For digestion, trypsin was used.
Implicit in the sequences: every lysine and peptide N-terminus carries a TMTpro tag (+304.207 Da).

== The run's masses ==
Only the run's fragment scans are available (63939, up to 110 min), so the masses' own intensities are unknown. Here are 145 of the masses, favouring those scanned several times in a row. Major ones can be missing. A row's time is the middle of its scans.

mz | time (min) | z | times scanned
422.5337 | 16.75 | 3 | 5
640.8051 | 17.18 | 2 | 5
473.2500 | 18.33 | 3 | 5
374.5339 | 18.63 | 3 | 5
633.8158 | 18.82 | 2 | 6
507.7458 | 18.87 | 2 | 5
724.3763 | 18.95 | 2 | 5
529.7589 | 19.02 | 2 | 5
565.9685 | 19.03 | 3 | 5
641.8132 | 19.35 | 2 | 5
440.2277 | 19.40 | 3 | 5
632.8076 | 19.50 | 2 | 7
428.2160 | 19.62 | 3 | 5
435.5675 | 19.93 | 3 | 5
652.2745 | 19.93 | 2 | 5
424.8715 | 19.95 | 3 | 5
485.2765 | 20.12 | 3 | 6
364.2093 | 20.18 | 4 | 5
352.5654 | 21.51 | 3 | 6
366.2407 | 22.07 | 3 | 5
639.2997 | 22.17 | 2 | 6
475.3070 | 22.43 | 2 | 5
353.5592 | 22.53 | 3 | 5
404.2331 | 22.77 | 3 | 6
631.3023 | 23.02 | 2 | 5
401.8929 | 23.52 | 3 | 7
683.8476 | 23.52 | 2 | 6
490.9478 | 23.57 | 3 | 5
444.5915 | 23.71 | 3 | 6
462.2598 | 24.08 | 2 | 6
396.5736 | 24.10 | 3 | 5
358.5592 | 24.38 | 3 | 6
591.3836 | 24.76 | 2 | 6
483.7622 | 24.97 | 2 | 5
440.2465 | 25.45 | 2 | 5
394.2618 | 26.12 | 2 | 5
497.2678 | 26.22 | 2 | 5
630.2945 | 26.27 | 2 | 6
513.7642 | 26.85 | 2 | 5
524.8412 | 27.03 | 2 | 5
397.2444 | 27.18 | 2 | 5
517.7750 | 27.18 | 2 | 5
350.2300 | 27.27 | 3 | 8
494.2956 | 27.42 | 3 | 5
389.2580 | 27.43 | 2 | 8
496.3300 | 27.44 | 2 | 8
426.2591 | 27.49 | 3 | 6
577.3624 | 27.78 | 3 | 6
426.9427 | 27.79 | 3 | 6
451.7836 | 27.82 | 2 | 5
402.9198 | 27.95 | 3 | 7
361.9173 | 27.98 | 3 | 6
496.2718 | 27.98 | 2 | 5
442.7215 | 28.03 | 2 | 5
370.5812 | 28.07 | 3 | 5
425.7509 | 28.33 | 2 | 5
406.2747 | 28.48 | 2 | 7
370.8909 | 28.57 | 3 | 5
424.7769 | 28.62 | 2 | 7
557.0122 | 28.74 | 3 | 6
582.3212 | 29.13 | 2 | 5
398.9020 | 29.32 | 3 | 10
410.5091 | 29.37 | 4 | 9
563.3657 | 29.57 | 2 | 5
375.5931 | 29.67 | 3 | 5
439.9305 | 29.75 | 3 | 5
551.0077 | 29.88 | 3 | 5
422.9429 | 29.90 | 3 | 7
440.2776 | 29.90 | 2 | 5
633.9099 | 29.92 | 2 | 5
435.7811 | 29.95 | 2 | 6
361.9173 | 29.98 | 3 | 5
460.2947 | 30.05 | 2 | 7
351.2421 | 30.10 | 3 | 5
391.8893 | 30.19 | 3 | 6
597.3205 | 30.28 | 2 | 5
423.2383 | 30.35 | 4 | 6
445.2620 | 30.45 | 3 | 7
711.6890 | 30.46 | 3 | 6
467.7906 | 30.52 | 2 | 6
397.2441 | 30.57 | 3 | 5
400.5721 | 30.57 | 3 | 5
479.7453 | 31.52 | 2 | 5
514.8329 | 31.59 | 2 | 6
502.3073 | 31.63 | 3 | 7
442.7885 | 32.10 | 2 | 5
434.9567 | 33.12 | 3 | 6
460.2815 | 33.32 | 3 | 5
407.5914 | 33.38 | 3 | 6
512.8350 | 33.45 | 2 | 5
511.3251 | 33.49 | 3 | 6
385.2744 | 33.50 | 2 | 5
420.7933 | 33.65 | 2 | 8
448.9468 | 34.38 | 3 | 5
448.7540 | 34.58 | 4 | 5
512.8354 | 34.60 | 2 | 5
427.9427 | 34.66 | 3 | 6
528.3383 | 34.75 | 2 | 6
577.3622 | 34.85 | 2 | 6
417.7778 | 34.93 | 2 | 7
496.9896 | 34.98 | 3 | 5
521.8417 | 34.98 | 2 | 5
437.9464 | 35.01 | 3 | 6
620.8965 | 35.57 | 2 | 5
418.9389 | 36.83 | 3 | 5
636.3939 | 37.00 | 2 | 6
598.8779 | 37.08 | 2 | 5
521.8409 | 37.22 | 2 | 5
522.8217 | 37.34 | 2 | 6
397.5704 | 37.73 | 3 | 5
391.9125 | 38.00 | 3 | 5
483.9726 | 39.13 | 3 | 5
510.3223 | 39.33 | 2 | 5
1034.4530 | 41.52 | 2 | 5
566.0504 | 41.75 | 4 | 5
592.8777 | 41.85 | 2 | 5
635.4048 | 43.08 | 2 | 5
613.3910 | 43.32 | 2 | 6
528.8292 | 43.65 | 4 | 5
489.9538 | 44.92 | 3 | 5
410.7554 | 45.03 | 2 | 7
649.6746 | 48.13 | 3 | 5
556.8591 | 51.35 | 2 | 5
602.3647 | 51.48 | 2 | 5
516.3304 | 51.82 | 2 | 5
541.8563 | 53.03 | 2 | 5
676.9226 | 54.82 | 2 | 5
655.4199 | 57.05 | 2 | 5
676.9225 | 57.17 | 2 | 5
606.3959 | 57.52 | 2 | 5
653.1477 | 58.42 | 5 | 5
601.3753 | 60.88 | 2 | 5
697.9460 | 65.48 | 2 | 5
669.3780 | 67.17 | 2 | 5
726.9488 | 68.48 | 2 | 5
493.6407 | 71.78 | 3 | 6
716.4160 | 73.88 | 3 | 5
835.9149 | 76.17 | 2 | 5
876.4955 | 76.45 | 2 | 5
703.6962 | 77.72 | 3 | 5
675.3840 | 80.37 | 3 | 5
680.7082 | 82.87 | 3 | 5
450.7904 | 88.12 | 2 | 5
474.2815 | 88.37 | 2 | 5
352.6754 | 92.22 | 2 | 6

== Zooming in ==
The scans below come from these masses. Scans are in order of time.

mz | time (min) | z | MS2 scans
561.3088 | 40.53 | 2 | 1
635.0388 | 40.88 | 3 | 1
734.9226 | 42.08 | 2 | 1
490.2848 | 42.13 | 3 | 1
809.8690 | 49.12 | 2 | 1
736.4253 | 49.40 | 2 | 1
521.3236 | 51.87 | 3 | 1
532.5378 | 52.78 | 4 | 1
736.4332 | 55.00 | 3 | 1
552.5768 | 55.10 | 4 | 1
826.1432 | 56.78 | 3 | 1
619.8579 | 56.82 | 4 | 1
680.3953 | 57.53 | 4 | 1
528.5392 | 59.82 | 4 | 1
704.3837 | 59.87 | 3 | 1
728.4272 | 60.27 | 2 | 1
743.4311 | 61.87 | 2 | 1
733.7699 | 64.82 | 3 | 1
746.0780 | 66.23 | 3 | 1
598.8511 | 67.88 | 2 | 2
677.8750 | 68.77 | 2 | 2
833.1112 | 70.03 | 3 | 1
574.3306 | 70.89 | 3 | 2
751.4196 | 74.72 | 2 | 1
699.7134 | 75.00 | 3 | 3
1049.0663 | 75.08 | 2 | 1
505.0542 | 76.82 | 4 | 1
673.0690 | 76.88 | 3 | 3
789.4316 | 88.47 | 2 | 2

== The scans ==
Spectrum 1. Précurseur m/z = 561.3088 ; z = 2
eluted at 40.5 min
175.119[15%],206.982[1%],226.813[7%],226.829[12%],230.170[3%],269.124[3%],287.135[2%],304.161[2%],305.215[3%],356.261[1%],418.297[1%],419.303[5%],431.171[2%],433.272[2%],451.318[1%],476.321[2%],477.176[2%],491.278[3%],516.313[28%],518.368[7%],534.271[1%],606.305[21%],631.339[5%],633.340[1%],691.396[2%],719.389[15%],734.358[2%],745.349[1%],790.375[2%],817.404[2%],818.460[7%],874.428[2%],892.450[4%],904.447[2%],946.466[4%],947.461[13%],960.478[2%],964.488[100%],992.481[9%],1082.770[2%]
Annotated peaks:
175.119: y1 +R
304.161: y2 +E
516.313: y4 +LV
631.339: y5 +D
491.278: b2 +GQ[Deamidated]
606.305: b3 +D
719.389: b4 +L
818.460: b5 +V
287.135: y2-NH3
691.396: a4
305.215: cleaved tag
Potential peptides:
1. GQ[Deamidated]DLVER - firm

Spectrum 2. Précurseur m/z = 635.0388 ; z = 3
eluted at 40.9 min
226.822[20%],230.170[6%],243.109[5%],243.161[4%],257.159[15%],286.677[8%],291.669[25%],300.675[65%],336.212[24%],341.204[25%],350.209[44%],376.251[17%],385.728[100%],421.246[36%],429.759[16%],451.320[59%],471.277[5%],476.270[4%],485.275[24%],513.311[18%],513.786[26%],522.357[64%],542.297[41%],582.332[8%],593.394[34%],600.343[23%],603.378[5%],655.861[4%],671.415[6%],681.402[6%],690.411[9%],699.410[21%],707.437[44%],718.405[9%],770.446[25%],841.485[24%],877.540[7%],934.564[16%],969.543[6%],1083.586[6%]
Annotated peaks:
451.320: y1 +K
522.357: y2 +A
593.394: y3 +A
707.437: y4 +N
877.540: y6 +GI
934.564: y7 +G
376.251: b1 +A
513.311: b2 +H
257.159: b2++
600.343: b3 +S
300.675: b3++
699.410: b4 +V
350.209: b4++
770.446: b5 +A
385.728: b5++
841.485: b6 +A
421.246: b6++
969.543: b7 +Q
485.275: b7++
513.786: b8++ +G
1083.586: b9 +G
542.297: b9++
655.861: b11++ +IN
690.411: y4-NH3
582.332: b3-H2O
291.669: b3-H2O++
681.402: b4-H2O
341.204: b4-H2O++
476.270: b7-H2O++
671.415: a4
243.109: internal QGG
Potential peptides:
1. AHSVAAQGGINAAK - firm

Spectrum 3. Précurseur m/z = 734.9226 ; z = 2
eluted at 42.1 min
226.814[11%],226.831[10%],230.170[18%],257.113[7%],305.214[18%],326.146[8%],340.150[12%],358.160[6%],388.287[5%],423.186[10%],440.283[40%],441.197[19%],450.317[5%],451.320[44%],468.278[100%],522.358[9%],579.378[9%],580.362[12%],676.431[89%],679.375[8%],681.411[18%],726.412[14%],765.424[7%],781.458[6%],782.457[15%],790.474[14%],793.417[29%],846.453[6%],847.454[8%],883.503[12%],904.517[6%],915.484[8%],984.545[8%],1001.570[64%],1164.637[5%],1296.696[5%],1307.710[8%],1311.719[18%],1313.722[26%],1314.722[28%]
Annotated peaks:
451.320: y1 +K
522.358: y2 +A
579.378: y3 +G
676.431: y4 +P
790.474: y5 +N
904.517: y6 +N
1001.570: y7 +P
468.278: b1 +Y
679.375: b3 +PN
793.417: b4 +N
984.545: y7-NH3
440.283: a1
765.424: a4
726.412: precursor-NH3++
326.146: internal PNN
305.214: cleaved tag
Potential peptides:
1. YPNNPGAK - firm

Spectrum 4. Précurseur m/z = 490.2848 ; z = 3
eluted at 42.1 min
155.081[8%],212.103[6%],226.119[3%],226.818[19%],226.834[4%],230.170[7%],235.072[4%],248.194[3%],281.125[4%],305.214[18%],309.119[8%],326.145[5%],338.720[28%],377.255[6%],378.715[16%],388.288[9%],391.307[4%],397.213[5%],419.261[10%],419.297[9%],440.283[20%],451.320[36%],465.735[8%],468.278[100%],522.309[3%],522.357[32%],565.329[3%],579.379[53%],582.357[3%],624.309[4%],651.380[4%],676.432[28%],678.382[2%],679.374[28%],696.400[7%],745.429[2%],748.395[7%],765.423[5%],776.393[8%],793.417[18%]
The same neutral mass as scan 3, in a different charge state and at about the same time. Recurring here: scan 3's b1, b3, b4, y1, y2, y3 and y4.
Annotated peaks:
451.320: y1 +K
522.357: y2 +A
579.379: y3 +G
676.432: y4 +P
338.720: y4++
468.278: b1 +Y
565.329: b2 +P
679.374: b3 +N
793.417: b4 +N
776.393: b4-NH3
440.283: a1
651.380: a3
765.423: a4
155.081: internal PG
212.103: internal PN
226.119: internal PGA
326.145: internal PNN
305.214: cleaved tag
Potential peptides:
1. YPNNPGAK - firm

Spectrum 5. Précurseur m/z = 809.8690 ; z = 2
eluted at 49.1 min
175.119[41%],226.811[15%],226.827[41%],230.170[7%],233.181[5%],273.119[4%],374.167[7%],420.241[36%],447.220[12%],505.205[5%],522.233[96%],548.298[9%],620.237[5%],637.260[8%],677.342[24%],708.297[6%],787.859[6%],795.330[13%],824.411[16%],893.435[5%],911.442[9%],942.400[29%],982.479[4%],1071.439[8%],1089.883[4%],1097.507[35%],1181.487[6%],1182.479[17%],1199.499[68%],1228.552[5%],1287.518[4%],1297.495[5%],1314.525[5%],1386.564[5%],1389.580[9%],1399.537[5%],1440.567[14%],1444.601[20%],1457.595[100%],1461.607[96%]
Annotated peaks:
175.119: y1 +R
522.233: y4 +MTD
637.260: y5 +D
708.297: y6 +A
795.330: y7 +S
942.400: y8 +F
1071.439: y9 +E
1199.499: y10 +Q
420.241: b1 +D
548.298: b2 +Q
677.342: b3 +E
824.411: b4 +F
911.442: b5 +S
982.479: b6 +A
1097.507: b7 +D
1228.552: b8 +M
273.119: y2-NH3
374.167: y3-NH3
505.205: y4-NH3
620.237: y5-NH3
1181.487: y10-H2O
1182.479: y10-NH3
893.435: b5-H2O
Potential peptides:
1. DQEFSADMTDR - firm

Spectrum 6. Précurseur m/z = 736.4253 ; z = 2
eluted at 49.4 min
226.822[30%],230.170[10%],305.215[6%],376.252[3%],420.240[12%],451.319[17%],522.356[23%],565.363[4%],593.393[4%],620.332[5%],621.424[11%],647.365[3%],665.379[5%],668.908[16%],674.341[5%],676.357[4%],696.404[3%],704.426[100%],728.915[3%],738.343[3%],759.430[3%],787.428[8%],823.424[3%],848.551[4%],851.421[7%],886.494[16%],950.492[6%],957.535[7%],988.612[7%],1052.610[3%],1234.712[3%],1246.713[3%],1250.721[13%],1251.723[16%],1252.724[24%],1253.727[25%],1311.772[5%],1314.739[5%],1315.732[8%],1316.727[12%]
Annotated peaks:
451.319: y1 +K
522.356: y2 +A
621.424: y3 +V
848.551: y5 +NL
1052.610: y7 +GM[Oxidation]
420.240: b1 +D
738.343: b4 +GM[Oxidation]N
851.421: b5 +L
950.492: b6 +V
988.612: y7-CH4SO
674.341: b4-CH4SO
787.428: b5-CH4SO
886.494: b6-CH4SO
957.535: b7-CH4SO
823.424: a5
704.426: precursor-CH4SO++
305.215: cleaved tag
Potential peptides:
1. DGM[Oxidation]NLVAK - firm

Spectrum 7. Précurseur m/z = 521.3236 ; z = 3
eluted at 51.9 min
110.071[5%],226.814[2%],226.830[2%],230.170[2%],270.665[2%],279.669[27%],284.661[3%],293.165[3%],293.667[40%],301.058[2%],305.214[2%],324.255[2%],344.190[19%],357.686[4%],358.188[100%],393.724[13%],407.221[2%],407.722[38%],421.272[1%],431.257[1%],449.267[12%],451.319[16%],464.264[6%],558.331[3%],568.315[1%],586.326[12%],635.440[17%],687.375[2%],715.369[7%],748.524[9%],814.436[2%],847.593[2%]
Annotated peaks:
451.319: y1 +K
635.440: y3 +LA
748.524: y4 +L
847.593: y5 +V
449.267: b2 +GS
586.326: b3 +H
293.667: b3++
715.369: b4 +E
358.188: b4++
814.436: b5 +V
407.722: b5++
464.264: b6++ +L
431.257: b2-H2O
568.315: b3-H2O
284.661: b3-H2O++
421.272: a2
558.331: a3
687.375: a4
110.071: Imm-H
305.214: cleaved tag
Potential peptides:
1. GSHEVLLAK - firm

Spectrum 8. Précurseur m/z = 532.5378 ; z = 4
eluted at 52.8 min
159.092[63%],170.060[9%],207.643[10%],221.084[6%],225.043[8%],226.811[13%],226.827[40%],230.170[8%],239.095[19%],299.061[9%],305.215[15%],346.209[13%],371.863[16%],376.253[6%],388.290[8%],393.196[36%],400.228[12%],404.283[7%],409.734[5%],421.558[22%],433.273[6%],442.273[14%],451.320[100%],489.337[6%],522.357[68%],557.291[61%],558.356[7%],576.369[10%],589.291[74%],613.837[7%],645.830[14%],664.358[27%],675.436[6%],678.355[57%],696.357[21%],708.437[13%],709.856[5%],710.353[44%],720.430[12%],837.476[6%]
Annotated peaks:
451.320: y1 +K
522.357: y2 +A
708.437: y3 +W
837.476: y4 +E
442.273: b1 +H
409.734: b4++ +YGR
589.291: b7++ +PM[Oxidation]D
393.196: b7+++
645.830: b8++ +I
710.353: b9++ +E
346.209: y3-NH3++
159.092: Imm-W
305.215: cleaved tag
Potential peptides:
1. HYGRPM[Oxidation]DIEWAK - firm

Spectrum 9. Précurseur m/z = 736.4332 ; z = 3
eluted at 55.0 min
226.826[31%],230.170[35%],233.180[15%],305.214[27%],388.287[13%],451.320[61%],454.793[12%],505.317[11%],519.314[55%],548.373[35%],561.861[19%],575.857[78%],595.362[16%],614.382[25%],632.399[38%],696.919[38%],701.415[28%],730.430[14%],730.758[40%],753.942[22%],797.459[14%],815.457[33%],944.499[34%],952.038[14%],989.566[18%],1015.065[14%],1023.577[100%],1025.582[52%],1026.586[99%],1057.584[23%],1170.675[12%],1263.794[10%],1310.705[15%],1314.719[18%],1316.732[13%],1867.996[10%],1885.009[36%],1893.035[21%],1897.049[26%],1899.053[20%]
Annotated peaks:
451.320: y1 +K
614.382: y2 +Y
701.415: y3 +S
815.457: y4 +N
944.499: y5 +E
1057.584: y6 +I
1170.675: y7 +L
454.793: b3++ +GNK
519.314: b4++ +E
575.857: b5++ +L
1263.794: b6 +I
632.399: b6++
696.919: b7++ +E
753.942: b8++ +N
797.459: b9++ +S
730.430: precursor-H2O+++
730.758: precursor-NH3+++
305.214: cleaved tag
Potential peptides:
1. GNKELIENSYK - firm

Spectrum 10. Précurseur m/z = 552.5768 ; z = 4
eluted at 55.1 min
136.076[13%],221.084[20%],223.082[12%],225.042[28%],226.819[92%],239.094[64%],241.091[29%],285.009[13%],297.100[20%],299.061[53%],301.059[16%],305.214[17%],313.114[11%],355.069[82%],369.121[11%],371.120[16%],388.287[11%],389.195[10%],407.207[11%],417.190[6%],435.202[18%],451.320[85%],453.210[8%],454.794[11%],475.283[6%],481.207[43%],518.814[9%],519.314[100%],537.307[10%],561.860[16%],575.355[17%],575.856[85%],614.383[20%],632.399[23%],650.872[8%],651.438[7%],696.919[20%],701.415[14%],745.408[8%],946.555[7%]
The same neutral mass as scan 9, at another charge and at about the same time. Shared peaks include that scan's b3++, b4++, b5++, b6++, b7++, y1, y2 and y3.
Annotated peaks:
451.320: y1 +K
614.383: y2 +Y
701.415: y3 +S
454.794: b3++ +GNK
519.314: b4++ +E
575.856: b5++ +L
632.399: b6++ +I
696.919: b7++ +E
136.076: Imm-Y
305.214: cleaved tag
Potential peptides:
1. GNKELIENSYK - firm

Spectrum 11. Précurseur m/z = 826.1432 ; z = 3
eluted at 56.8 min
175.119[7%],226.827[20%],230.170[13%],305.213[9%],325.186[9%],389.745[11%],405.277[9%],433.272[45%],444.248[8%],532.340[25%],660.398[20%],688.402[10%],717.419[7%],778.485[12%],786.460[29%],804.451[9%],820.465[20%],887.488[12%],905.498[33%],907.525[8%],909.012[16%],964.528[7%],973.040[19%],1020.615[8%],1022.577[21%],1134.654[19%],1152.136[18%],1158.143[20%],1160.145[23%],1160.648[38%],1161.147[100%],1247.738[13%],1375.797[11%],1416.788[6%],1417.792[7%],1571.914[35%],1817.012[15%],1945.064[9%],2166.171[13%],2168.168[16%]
Annotated peaks:
175.119: y1 +R
778.485: y4 +NGK
389.745: y4++
907.525: y5 +E
1020.615: y6 +L
1134.654: y7 +N
1247.738: y8 +L
1375.797: y9 +Q
688.402: y9++
1571.914: y11 +PV
786.460: y11++
1817.012: y14 +GST
909.012: y14++
1945.064: y15 +Q
973.040: y15++
1022.577: y16++ +V
433.272: b1 +Q
532.340: b2 +V
660.398: b3 +Q
717.419: b4 +G
804.451: b5 +S
905.498: b6 +T
964.528: y15-NH3++
887.488: b6-H2O
405.277: a1
820.465: precursor-NH3+++
325.186: internal PVQ
305.213: cleaved tag
Potential peptides:
1. QVQGSTPVQLNLENGKR - firm

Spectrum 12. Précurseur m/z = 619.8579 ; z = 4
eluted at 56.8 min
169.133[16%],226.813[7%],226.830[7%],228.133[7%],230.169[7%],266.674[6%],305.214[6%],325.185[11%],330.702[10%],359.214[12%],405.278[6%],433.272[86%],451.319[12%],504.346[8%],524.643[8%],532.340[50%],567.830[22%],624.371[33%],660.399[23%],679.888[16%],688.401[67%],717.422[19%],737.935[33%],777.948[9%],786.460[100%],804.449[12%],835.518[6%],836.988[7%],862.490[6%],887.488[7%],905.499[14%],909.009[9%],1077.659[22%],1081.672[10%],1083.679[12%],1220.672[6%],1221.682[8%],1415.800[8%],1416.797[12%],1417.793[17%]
The same neutral mass as scan 11, at another charge and at about the same time. Recurring here: scan 11's b2, b3, b4, b5, b6, y9++, y11++ and y14++.
Annotated peaks:
567.830: y7++
624.371: y8++ +L
688.401: y9++ +Q
737.935: y10++ +V
786.460: y11++ +P
524.643: y11+++
836.988: y12++ +T
909.009: y14++ +GS
433.272: b1 +Q
532.340: b2 +V
660.399: b3 +Q
717.422: b4 +G
804.449: b5 +S
905.499: b6 +T
679.888: y9-NH3++
777.948: y11-NH3++
887.488: b6-H2O
405.278: a1
504.346: a2
228.133: internal VQ
325.185: internal PVQ
305.214: cleaved tag
Potential peptides:
1. QVQGSTPVQLNLENGKR - firm

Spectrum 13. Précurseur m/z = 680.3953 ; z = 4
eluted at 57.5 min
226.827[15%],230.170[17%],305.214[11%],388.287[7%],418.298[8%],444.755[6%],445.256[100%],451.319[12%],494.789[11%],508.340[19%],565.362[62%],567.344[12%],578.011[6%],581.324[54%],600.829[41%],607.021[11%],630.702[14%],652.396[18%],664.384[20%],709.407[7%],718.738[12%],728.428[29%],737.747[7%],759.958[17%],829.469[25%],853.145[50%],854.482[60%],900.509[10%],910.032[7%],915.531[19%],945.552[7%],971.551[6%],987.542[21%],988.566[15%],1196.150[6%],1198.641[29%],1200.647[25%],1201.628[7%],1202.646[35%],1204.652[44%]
Annotated peaks:
451.319: y1 +K
508.340: y2 +G
565.362: y3 +G
728.428: y4 +Y
829.469: y5 +T
900.509: y6 +A
987.542: y7 +S
759.958: y9++ +KV
915.531: y12++ +VPD
418.298: b1 +L
445.256: b5++
988.566: b6 +V
494.789: b6++
1200.647: b8 +PD
600.829: b8++
578.011: b10+++ +KV
910.032: b11++ +S
607.021: b11+++
945.552: b12++ +A
630.702: b12+++
664.384: b13+++ +T
718.738: b14+++ +Y
737.747: b15+++ +G
971.551: b6-NH3
305.214: cleaved tag
Potential peptides:
1. LAREDVPDKVSATYGGK - firm

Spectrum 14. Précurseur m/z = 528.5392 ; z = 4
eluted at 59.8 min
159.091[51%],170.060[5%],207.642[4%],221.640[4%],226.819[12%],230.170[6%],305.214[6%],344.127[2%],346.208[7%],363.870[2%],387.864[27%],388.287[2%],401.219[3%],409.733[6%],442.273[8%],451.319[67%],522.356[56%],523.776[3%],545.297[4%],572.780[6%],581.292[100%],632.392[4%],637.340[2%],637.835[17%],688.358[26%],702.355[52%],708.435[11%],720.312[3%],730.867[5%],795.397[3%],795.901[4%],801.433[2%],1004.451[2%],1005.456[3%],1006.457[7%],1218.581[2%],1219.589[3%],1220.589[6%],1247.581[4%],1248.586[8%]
Relative to scan 8, the neutral mass is about 15.99 Da lighter. Shared peaks include that scan's b1, b4++, y1, y2 and y3. Moved by the same mass, divided by the ion's charge: that scan's b7++ to 581.292, b7+++ to 387.864, b8++ to 637.835, b9++ to 702.355.
Annotated peaks:
451.319: y1 +K
522.356: y2 +A
708.435: y3 +W
442.273: b1 +H
221.640: b1++
409.733: b4++ +YGR
523.776: b6++ +PM
581.292: b7++ +D
387.864: b7+++
637.835: b8++ +I
702.355: b9++ +E
795.397: b10++ +W
346.208: y3-NH3++
801.433: b4-NH3
401.219: b4-NH3++
572.780: b7-NH3++
344.127: internal PMD
159.091: Imm-W
305.214: cleaved tag
795.901: b10++ 13C
Potential peptides:
1. HYGRPMDIEWAK - firm

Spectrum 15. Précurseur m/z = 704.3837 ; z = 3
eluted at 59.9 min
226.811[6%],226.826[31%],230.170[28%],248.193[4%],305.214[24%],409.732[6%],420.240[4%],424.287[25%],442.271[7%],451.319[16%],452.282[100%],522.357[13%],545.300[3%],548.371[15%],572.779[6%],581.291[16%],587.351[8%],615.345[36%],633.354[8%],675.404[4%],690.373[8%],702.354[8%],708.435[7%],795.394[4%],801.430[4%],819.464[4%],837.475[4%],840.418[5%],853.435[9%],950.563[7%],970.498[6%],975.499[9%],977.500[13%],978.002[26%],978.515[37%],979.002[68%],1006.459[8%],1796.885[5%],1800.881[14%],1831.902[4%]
The same neutral mass as scan 14, in a different charge state and at about the same time. Recurring here: that scan's b1, b4++, b7++, b9++, b10++, y1, y2 and y3.
Annotated peaks:
451.319: y1 +K
522.357: y2 +A
708.435: y3 +W
837.475: y4 +E
950.563: y5 +I
442.271: b1 +H
409.732: b4++ +YGR
581.291: b7++ +PMD
702.354: b9++ +IE
795.394: b10++ +W
819.464: y4-H2O
801.430: b4-NH3
572.779: b7-NH3++
305.214: cleaved tag
Potential peptides:
1. HYGRPMDIEWAK - firm

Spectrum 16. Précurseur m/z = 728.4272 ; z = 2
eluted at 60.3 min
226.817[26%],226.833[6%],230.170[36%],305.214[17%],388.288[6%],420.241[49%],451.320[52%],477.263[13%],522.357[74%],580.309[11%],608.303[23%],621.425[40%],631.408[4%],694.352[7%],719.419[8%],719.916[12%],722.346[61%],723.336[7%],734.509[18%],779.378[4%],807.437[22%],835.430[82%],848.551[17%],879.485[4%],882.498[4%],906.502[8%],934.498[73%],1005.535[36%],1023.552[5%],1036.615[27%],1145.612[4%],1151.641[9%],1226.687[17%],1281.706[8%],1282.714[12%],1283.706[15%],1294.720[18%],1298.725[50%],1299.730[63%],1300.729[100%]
Relative to scan 6, the neutral mass is about 16.00 Da lighter. Recurring here: scan 6's b1, y1, y2, y3 and y5. Moved by the same mass: scan 6's b4 to 722.346, b5 to 835.430, b6 to 934.498, y7 to 1036.615.
Annotated peaks:
451.320: y1 +K
522.357: y2 +A
621.425: y3 +V
734.509: y4 +L
848.551: y5 +N
1036.615: y7 +GM
420.241: b1 +D
477.263: b2 +G
608.303: b3 +M
722.346: b4 +N
835.430: b5 +L
934.498: b6 +V
1005.535: b7 +A
580.309: a3
694.352: a4
807.437: a5
906.502: a6
719.419: precursor-H2O++
719.916: precursor-NH3++
305.214: cleaved tag
Potential peptides:
1. DGMNLVAK - firm

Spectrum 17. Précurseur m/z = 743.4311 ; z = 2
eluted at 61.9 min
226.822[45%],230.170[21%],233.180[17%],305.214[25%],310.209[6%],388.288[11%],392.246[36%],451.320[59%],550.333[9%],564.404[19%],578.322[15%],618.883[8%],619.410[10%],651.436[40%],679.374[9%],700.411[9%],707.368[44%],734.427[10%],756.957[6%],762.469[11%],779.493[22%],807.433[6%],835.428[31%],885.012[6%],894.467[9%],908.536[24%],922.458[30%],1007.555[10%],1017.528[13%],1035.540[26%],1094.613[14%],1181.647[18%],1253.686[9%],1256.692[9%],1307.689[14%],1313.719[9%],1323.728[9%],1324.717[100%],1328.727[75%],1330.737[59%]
Annotated peaks:
451.320: y1 +K
564.404: y2 +L
651.436: y3 +S
779.493: y4 +Q
908.536: y5 +E
1094.613: y6 +W
392.246: b1 +S
578.322: b2 +W
707.368: b3 +E
835.428: b4 +Q
922.458: b5 +S
1035.540: b6 +L
762.469: y4-NH3
1017.528: b6-H2O
550.333: a2
679.374: a3
807.433: a4
894.467: a5
734.427: precursor-H2O++
305.214: cleaved tag
Potential peptides:
1. SWEQSLK - firm

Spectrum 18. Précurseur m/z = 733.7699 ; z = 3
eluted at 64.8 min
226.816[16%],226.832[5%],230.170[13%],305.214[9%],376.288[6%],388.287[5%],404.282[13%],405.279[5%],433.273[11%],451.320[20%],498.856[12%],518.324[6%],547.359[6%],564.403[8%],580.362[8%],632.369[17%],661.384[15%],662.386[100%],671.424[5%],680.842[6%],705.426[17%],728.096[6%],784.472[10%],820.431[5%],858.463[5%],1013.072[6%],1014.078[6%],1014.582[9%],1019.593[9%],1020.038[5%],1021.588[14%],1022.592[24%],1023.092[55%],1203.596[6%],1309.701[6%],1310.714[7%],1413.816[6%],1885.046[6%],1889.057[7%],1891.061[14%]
Annotated peaks:
451.320: y1 +K
564.403: y2 +L
498.856: y3++ +K
671.424: y6++ +VMD
784.472: y8++ +PE
404.282: b1 +V
518.324: b2 +N
632.369: b3 +N
858.463: b5 +PE
1203.596: b8 +VMD
547.359: y4-H2O++
376.288: a1
728.096: precursor-NH3+++
305.214: cleaved tag
Potential peptides:
1. VNNPEVMDKLK - firm

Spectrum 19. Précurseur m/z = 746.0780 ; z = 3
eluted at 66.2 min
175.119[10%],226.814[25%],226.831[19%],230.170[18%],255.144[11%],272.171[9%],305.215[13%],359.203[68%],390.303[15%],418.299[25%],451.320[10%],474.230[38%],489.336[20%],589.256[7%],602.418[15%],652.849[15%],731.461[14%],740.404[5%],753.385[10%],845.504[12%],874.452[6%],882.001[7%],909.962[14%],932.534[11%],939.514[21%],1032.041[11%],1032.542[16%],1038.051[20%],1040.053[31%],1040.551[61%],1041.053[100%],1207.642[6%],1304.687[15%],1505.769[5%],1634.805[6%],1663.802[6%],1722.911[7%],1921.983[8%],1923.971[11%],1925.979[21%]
Annotated peaks:
175.119: y1 +R
272.171: y2 +P
359.203: y3 +S
474.230: y4 +D
589.256: y5 +D
1207.642: y7 +WK
1304.687: y8 +P
652.849: y8++
1505.769: y10 +NS
753.385: y10++
1634.805: y11 +E
874.452: y12++ +L
909.962: y13++ +A
418.299: b1 +I
489.336: b2 +A
602.418: b3 +L
731.461: b4 +E
845.504: b5 +N
932.534: b6 +S
882.001: b10++
939.514: b11++ +D
255.144: y2-NH3
390.303: a1
740.404: precursor-NH3+++
305.215: cleaved tag
Potential peptides:
1. IALENSPWKDDSPR - firm

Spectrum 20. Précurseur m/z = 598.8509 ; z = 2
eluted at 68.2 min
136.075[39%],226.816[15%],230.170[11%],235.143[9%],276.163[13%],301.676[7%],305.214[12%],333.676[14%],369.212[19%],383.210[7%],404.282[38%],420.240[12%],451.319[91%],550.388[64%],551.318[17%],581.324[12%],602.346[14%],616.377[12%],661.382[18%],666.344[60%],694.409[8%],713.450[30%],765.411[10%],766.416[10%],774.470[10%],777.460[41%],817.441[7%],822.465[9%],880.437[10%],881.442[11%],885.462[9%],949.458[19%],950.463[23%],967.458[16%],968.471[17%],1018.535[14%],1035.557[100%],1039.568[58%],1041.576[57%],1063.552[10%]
Annotated peaks:
276.163: y2 +TR
777.460: y6
420.240: b1 +D
661.382: b3 +LQ
774.470: b4 +I
305.214: cleaved tag
Potential peptides:
1. DLQIFTR - good

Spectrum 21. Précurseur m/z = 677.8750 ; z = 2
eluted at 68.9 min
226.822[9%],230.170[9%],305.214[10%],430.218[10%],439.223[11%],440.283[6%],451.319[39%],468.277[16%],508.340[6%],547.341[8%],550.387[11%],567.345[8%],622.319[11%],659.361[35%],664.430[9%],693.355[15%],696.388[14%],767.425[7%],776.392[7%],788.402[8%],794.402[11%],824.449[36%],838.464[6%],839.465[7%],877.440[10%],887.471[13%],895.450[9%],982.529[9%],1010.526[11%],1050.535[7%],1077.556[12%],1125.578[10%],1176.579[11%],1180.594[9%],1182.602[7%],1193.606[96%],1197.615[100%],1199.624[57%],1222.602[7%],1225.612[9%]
Annotated peaks:
659.361: y6
788.402: y7 +E
887.471: y8 +V
468.277: b1 +Y
567.345: b2 +V
696.388: b3 +E
767.425: b4 +A
824.449: b5 +G
1010.526: b6 +W
440.283: a1
982.529: a6
305.214: cleaved tag
Potential peptides:
1. YVEAGWLGR - firm

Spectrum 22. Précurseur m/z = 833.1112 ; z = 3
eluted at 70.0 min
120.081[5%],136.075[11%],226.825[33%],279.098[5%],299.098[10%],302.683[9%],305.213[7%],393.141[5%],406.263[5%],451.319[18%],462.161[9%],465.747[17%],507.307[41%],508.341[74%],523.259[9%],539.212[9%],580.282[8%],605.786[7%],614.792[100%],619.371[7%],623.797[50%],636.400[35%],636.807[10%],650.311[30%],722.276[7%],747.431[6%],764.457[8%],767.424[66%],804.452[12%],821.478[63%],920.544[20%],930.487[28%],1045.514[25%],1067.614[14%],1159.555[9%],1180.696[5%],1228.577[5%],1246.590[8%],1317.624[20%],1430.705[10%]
Annotated peaks:
451.319: y1 +K
508.341: y2 +G
636.400: y3 +Q
764.457: y4 +Q
821.478: y5 +G
920.544: y6 +V
1067.614: y7 +F
1180.696: y8 +L
406.263: b1 +T
507.307: b2 +T
767.424: b4 +PY
930.487: b5 +Y
1045.514: b6 +D
1159.555: b7 +N
1246.590: b8 +S
1317.624: b9 +A
1430.705: b10 +L
619.371: y3-NH3
747.431: y4-NH3
804.452: y5-NH3
1228.577: b8-H2O
279.098: internal YD
393.141: internal YDN
539.212: internal PYYD
120.081: Imm-F
136.075: Imm-Y
305.213: cleaved tag
Potential peptides:
1. TTPYYDNSALFVGQQGK - firm

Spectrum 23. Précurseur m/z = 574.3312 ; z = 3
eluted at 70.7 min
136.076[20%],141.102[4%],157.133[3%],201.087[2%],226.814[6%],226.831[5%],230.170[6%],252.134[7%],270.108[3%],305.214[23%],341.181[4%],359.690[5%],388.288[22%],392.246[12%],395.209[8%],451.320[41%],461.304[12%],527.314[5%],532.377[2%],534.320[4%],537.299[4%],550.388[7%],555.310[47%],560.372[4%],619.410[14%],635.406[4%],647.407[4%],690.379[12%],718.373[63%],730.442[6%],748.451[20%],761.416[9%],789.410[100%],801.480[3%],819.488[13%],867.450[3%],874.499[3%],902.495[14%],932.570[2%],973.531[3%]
Annotated peaks: -
Potential peptides: no peptide assigned

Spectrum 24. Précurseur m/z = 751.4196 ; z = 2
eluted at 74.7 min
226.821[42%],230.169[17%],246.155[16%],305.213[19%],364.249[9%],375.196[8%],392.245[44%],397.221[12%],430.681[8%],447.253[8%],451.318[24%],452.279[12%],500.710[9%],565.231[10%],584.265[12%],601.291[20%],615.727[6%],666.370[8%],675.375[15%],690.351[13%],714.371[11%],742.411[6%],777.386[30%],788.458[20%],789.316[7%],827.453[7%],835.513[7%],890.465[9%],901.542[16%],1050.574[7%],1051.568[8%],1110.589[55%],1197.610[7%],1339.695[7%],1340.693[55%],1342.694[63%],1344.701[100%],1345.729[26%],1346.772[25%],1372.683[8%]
Annotated peaks:
246.155: y2 +AR
375.196: y3 +E
601.291: y5 +PE
714.371: y6 +L
827.453: y7 +L
1110.589: y9 +PW
392.245: b1 +S
675.375: b3 +PW
788.458: b4 +L
901.542: b5 +L
584.265: y5-NH3
364.249: a1
742.411: precursor-H2O++
397.221: internal PWL
305.213: cleaved tag
Potential peptides:
1. SPWLLPEEAR - firm

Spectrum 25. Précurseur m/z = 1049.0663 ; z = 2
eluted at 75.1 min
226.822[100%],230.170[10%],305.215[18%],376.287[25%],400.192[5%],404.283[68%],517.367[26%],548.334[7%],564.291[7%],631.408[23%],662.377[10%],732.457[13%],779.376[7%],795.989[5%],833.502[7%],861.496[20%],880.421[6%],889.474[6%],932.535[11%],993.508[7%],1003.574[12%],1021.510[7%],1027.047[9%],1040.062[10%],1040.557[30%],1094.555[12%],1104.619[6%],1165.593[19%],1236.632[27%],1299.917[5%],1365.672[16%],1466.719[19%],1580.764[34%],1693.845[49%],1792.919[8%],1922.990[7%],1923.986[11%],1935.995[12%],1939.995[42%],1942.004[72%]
Annotated peaks:
564.291: y4
779.376: y6 +SQ
880.421: y7 +T
993.508: y8 +L
1094.555: y9 +T
1165.593: y10 +A
1236.632: y11 +A
1365.672: y12 +E
1466.719: y13 +T
1580.764: y14 +N
1693.845: y15 +L
404.283: b1 +V
517.367: b2 +L
631.408: b3 +N
732.457: b4 +T
861.496: b5 +E
932.535: b6 +A
1003.574: b7 +A
1104.619: b8 +T
400.192: y3-NH3
376.287: a1
833.502: a5
1040.062: precursor-H2O++
1040.557: precursor-NH3++
305.215: cleaved tag
Potential peptides:
1. VLNTEAATLTSQFNQR - firm

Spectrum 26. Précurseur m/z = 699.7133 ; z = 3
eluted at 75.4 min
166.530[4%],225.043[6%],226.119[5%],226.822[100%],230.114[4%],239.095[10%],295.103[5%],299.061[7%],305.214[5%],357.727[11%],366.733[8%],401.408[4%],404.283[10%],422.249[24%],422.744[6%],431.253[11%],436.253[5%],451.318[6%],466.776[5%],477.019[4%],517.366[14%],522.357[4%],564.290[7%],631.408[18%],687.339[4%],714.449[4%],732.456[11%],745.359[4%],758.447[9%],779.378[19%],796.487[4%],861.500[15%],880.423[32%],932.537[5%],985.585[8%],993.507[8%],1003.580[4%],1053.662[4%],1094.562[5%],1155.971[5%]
The same neutral mass as scan 25, in a different charge state and at about the same time. Shared peaks include scan 25's b5, b6, b7, y4, y6, y7, y8 and y9.
Annotated peaks:
564.290: y4
779.378: y6 +SQ
880.423: y7 +T
993.507: y8 +L
1094.562: y9 +T
404.283: b1 +V
517.366: b2 +L
631.408: b3 +N
732.456: b4 +T
861.500: b5 +E
932.537: b6 +A
1003.580: b7 +A
714.449: b4-H2O
305.214: cleaved tag
Potential peptides:
1. VLNTEAATLTSQFNQR - firm

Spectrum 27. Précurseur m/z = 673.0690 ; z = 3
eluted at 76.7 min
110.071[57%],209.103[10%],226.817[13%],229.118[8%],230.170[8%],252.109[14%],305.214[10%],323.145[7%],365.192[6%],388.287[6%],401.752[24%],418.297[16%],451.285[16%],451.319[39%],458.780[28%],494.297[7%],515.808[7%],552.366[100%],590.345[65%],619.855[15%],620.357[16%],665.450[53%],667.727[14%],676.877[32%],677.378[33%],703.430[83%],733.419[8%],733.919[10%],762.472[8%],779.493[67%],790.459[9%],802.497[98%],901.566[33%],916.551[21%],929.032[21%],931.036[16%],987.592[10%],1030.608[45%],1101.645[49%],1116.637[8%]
Annotated peaks:
451.319: y1 +K
552.366: y2 +T
665.450: y3 +I
779.493: y4 +N
916.551: y5 +H
458.780: y5++
987.592: y6 +A
494.297: y6++
1116.637: y7 +E
418.297: b1 +L
590.345: b3 +GD
703.430: b4 +I
802.497: b5 +V
901.566: b6 +V
1030.608: b7 +E
1101.645: b8 +A
619.855: b9++ +H
676.877: b10++ +N
733.419: b11++ +I
762.472: y4-NH3
209.103: internal AH
229.118: internal DI
252.109: internal HN
323.145: internal AHN
365.192: internal HNI
110.071: Imm-H
305.214: cleaved tag
620.357: b9++ 13C
677.378: b10++ 13C
733.919: b11++ 13C
Potential peptides:
1. LGDIVVEAHNITK - firm

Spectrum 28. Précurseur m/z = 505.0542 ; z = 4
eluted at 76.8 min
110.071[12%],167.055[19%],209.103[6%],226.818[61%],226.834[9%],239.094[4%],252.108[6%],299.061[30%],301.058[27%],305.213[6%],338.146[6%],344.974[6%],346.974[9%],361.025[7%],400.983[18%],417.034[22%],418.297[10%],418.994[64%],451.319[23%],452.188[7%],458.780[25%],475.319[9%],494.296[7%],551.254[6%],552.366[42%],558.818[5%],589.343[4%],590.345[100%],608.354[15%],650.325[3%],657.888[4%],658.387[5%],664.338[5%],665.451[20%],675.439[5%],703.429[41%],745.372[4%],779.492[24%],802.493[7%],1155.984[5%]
Same neutral mass as scan 27, at another charge and at about the same time. Recurring here: scan 27's b4, b5, y1, y2, y3, y4, y5++ and y6++.
Annotated peaks:
451.319: y1 +K
552.366: y2 +T
665.451: y3 +I
779.492: y4 +N
458.780: y5++ +H
494.296: y6++ +A
558.818: y7++ +E
608.354: y8++ +V
657.888: y9++ +V
418.297: b1 +L
475.319: b2 +G
590.345: b3 +D
703.429: b4 +I
802.493: b5 +V
675.439: a4
209.103: internal AH
252.108: internal HN
338.146: internal EAH
452.188: internal EAHN
110.071: Imm-H
305.213: cleaved tag
658.387: y9++ 13C
Potential peptides:
1. LGDIVVEAHNITK - firm

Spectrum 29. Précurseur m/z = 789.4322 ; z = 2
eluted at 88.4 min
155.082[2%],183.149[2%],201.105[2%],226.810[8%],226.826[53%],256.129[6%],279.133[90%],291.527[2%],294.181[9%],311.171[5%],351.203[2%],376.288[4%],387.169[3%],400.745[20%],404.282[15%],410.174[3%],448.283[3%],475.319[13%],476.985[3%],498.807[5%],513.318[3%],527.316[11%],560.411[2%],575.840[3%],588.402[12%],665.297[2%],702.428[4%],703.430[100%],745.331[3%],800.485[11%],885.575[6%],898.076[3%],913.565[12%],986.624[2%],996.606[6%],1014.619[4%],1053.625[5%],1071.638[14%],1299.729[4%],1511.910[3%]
Annotated peaks:
279.133: y2 +PY
410.174: y3 +M
665.297: y6 +TGP
404.282: b1 +V
475.319: b2 +A
588.402: b3 +L
703.430: b4 +D
800.485: b5 +P
913.565: b6 +L
1014.619: b7 +T
1071.638: b8 +G
1299.729: b10 +PM
996.606: b7-H2O
1053.625: b8-H2O
376.288: a1
560.411: a3
885.575: a6
986.624: a7
155.082: internal GP
256.129: internal TGP
387.169: internal TGPM
Potential peptides:
1. VALDPLTGPMPY - firm

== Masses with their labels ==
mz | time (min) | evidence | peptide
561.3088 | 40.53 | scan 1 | GQ[Deamidated]DLVER
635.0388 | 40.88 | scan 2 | AHSVAAQGGINAAK
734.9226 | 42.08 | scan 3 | YPNNPGAK
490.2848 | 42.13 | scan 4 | YPNNPGAK
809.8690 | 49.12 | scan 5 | DQEFSADMTDR
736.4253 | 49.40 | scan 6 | DGM[Oxidation]NLVAK
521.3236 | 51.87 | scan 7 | GSHEVLLAK
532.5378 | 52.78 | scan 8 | HYGRPM[Oxidation]DIEWAK
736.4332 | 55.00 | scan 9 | GNKELIENSYK
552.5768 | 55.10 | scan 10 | GNKELIENSYK
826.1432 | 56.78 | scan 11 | QVQGSTPVQLNLENGKR
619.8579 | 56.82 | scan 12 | QVQGSTPVQLNLENGKR
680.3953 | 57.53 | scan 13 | LAREDVPDKVSATYGGK
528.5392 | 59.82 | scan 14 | HYGRPMDIEWAK
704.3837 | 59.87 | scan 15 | HYGRPMDIEWAK
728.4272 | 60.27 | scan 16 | DGMNLVAK
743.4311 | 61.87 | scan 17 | SWEQSLK
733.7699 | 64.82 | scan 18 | VNNPEVMDKLK
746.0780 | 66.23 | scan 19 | IALENSPWKDDSPR
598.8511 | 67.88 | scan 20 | DLQIFTR
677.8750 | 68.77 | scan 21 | YVEAGWLGR
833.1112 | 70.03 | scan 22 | TTPYYDNSALFVGQQGK
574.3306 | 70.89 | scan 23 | unknown
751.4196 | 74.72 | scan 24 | SPWLLPEEAR
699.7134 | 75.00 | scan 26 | VLNTEAATLTSQFNQR
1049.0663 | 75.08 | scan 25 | VLNTEAATLTSQFNQR
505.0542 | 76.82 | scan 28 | LGDIVVEAHNITK
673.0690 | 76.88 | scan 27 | LGDIVVEAHNITK
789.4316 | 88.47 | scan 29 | VALDPLTGPMPY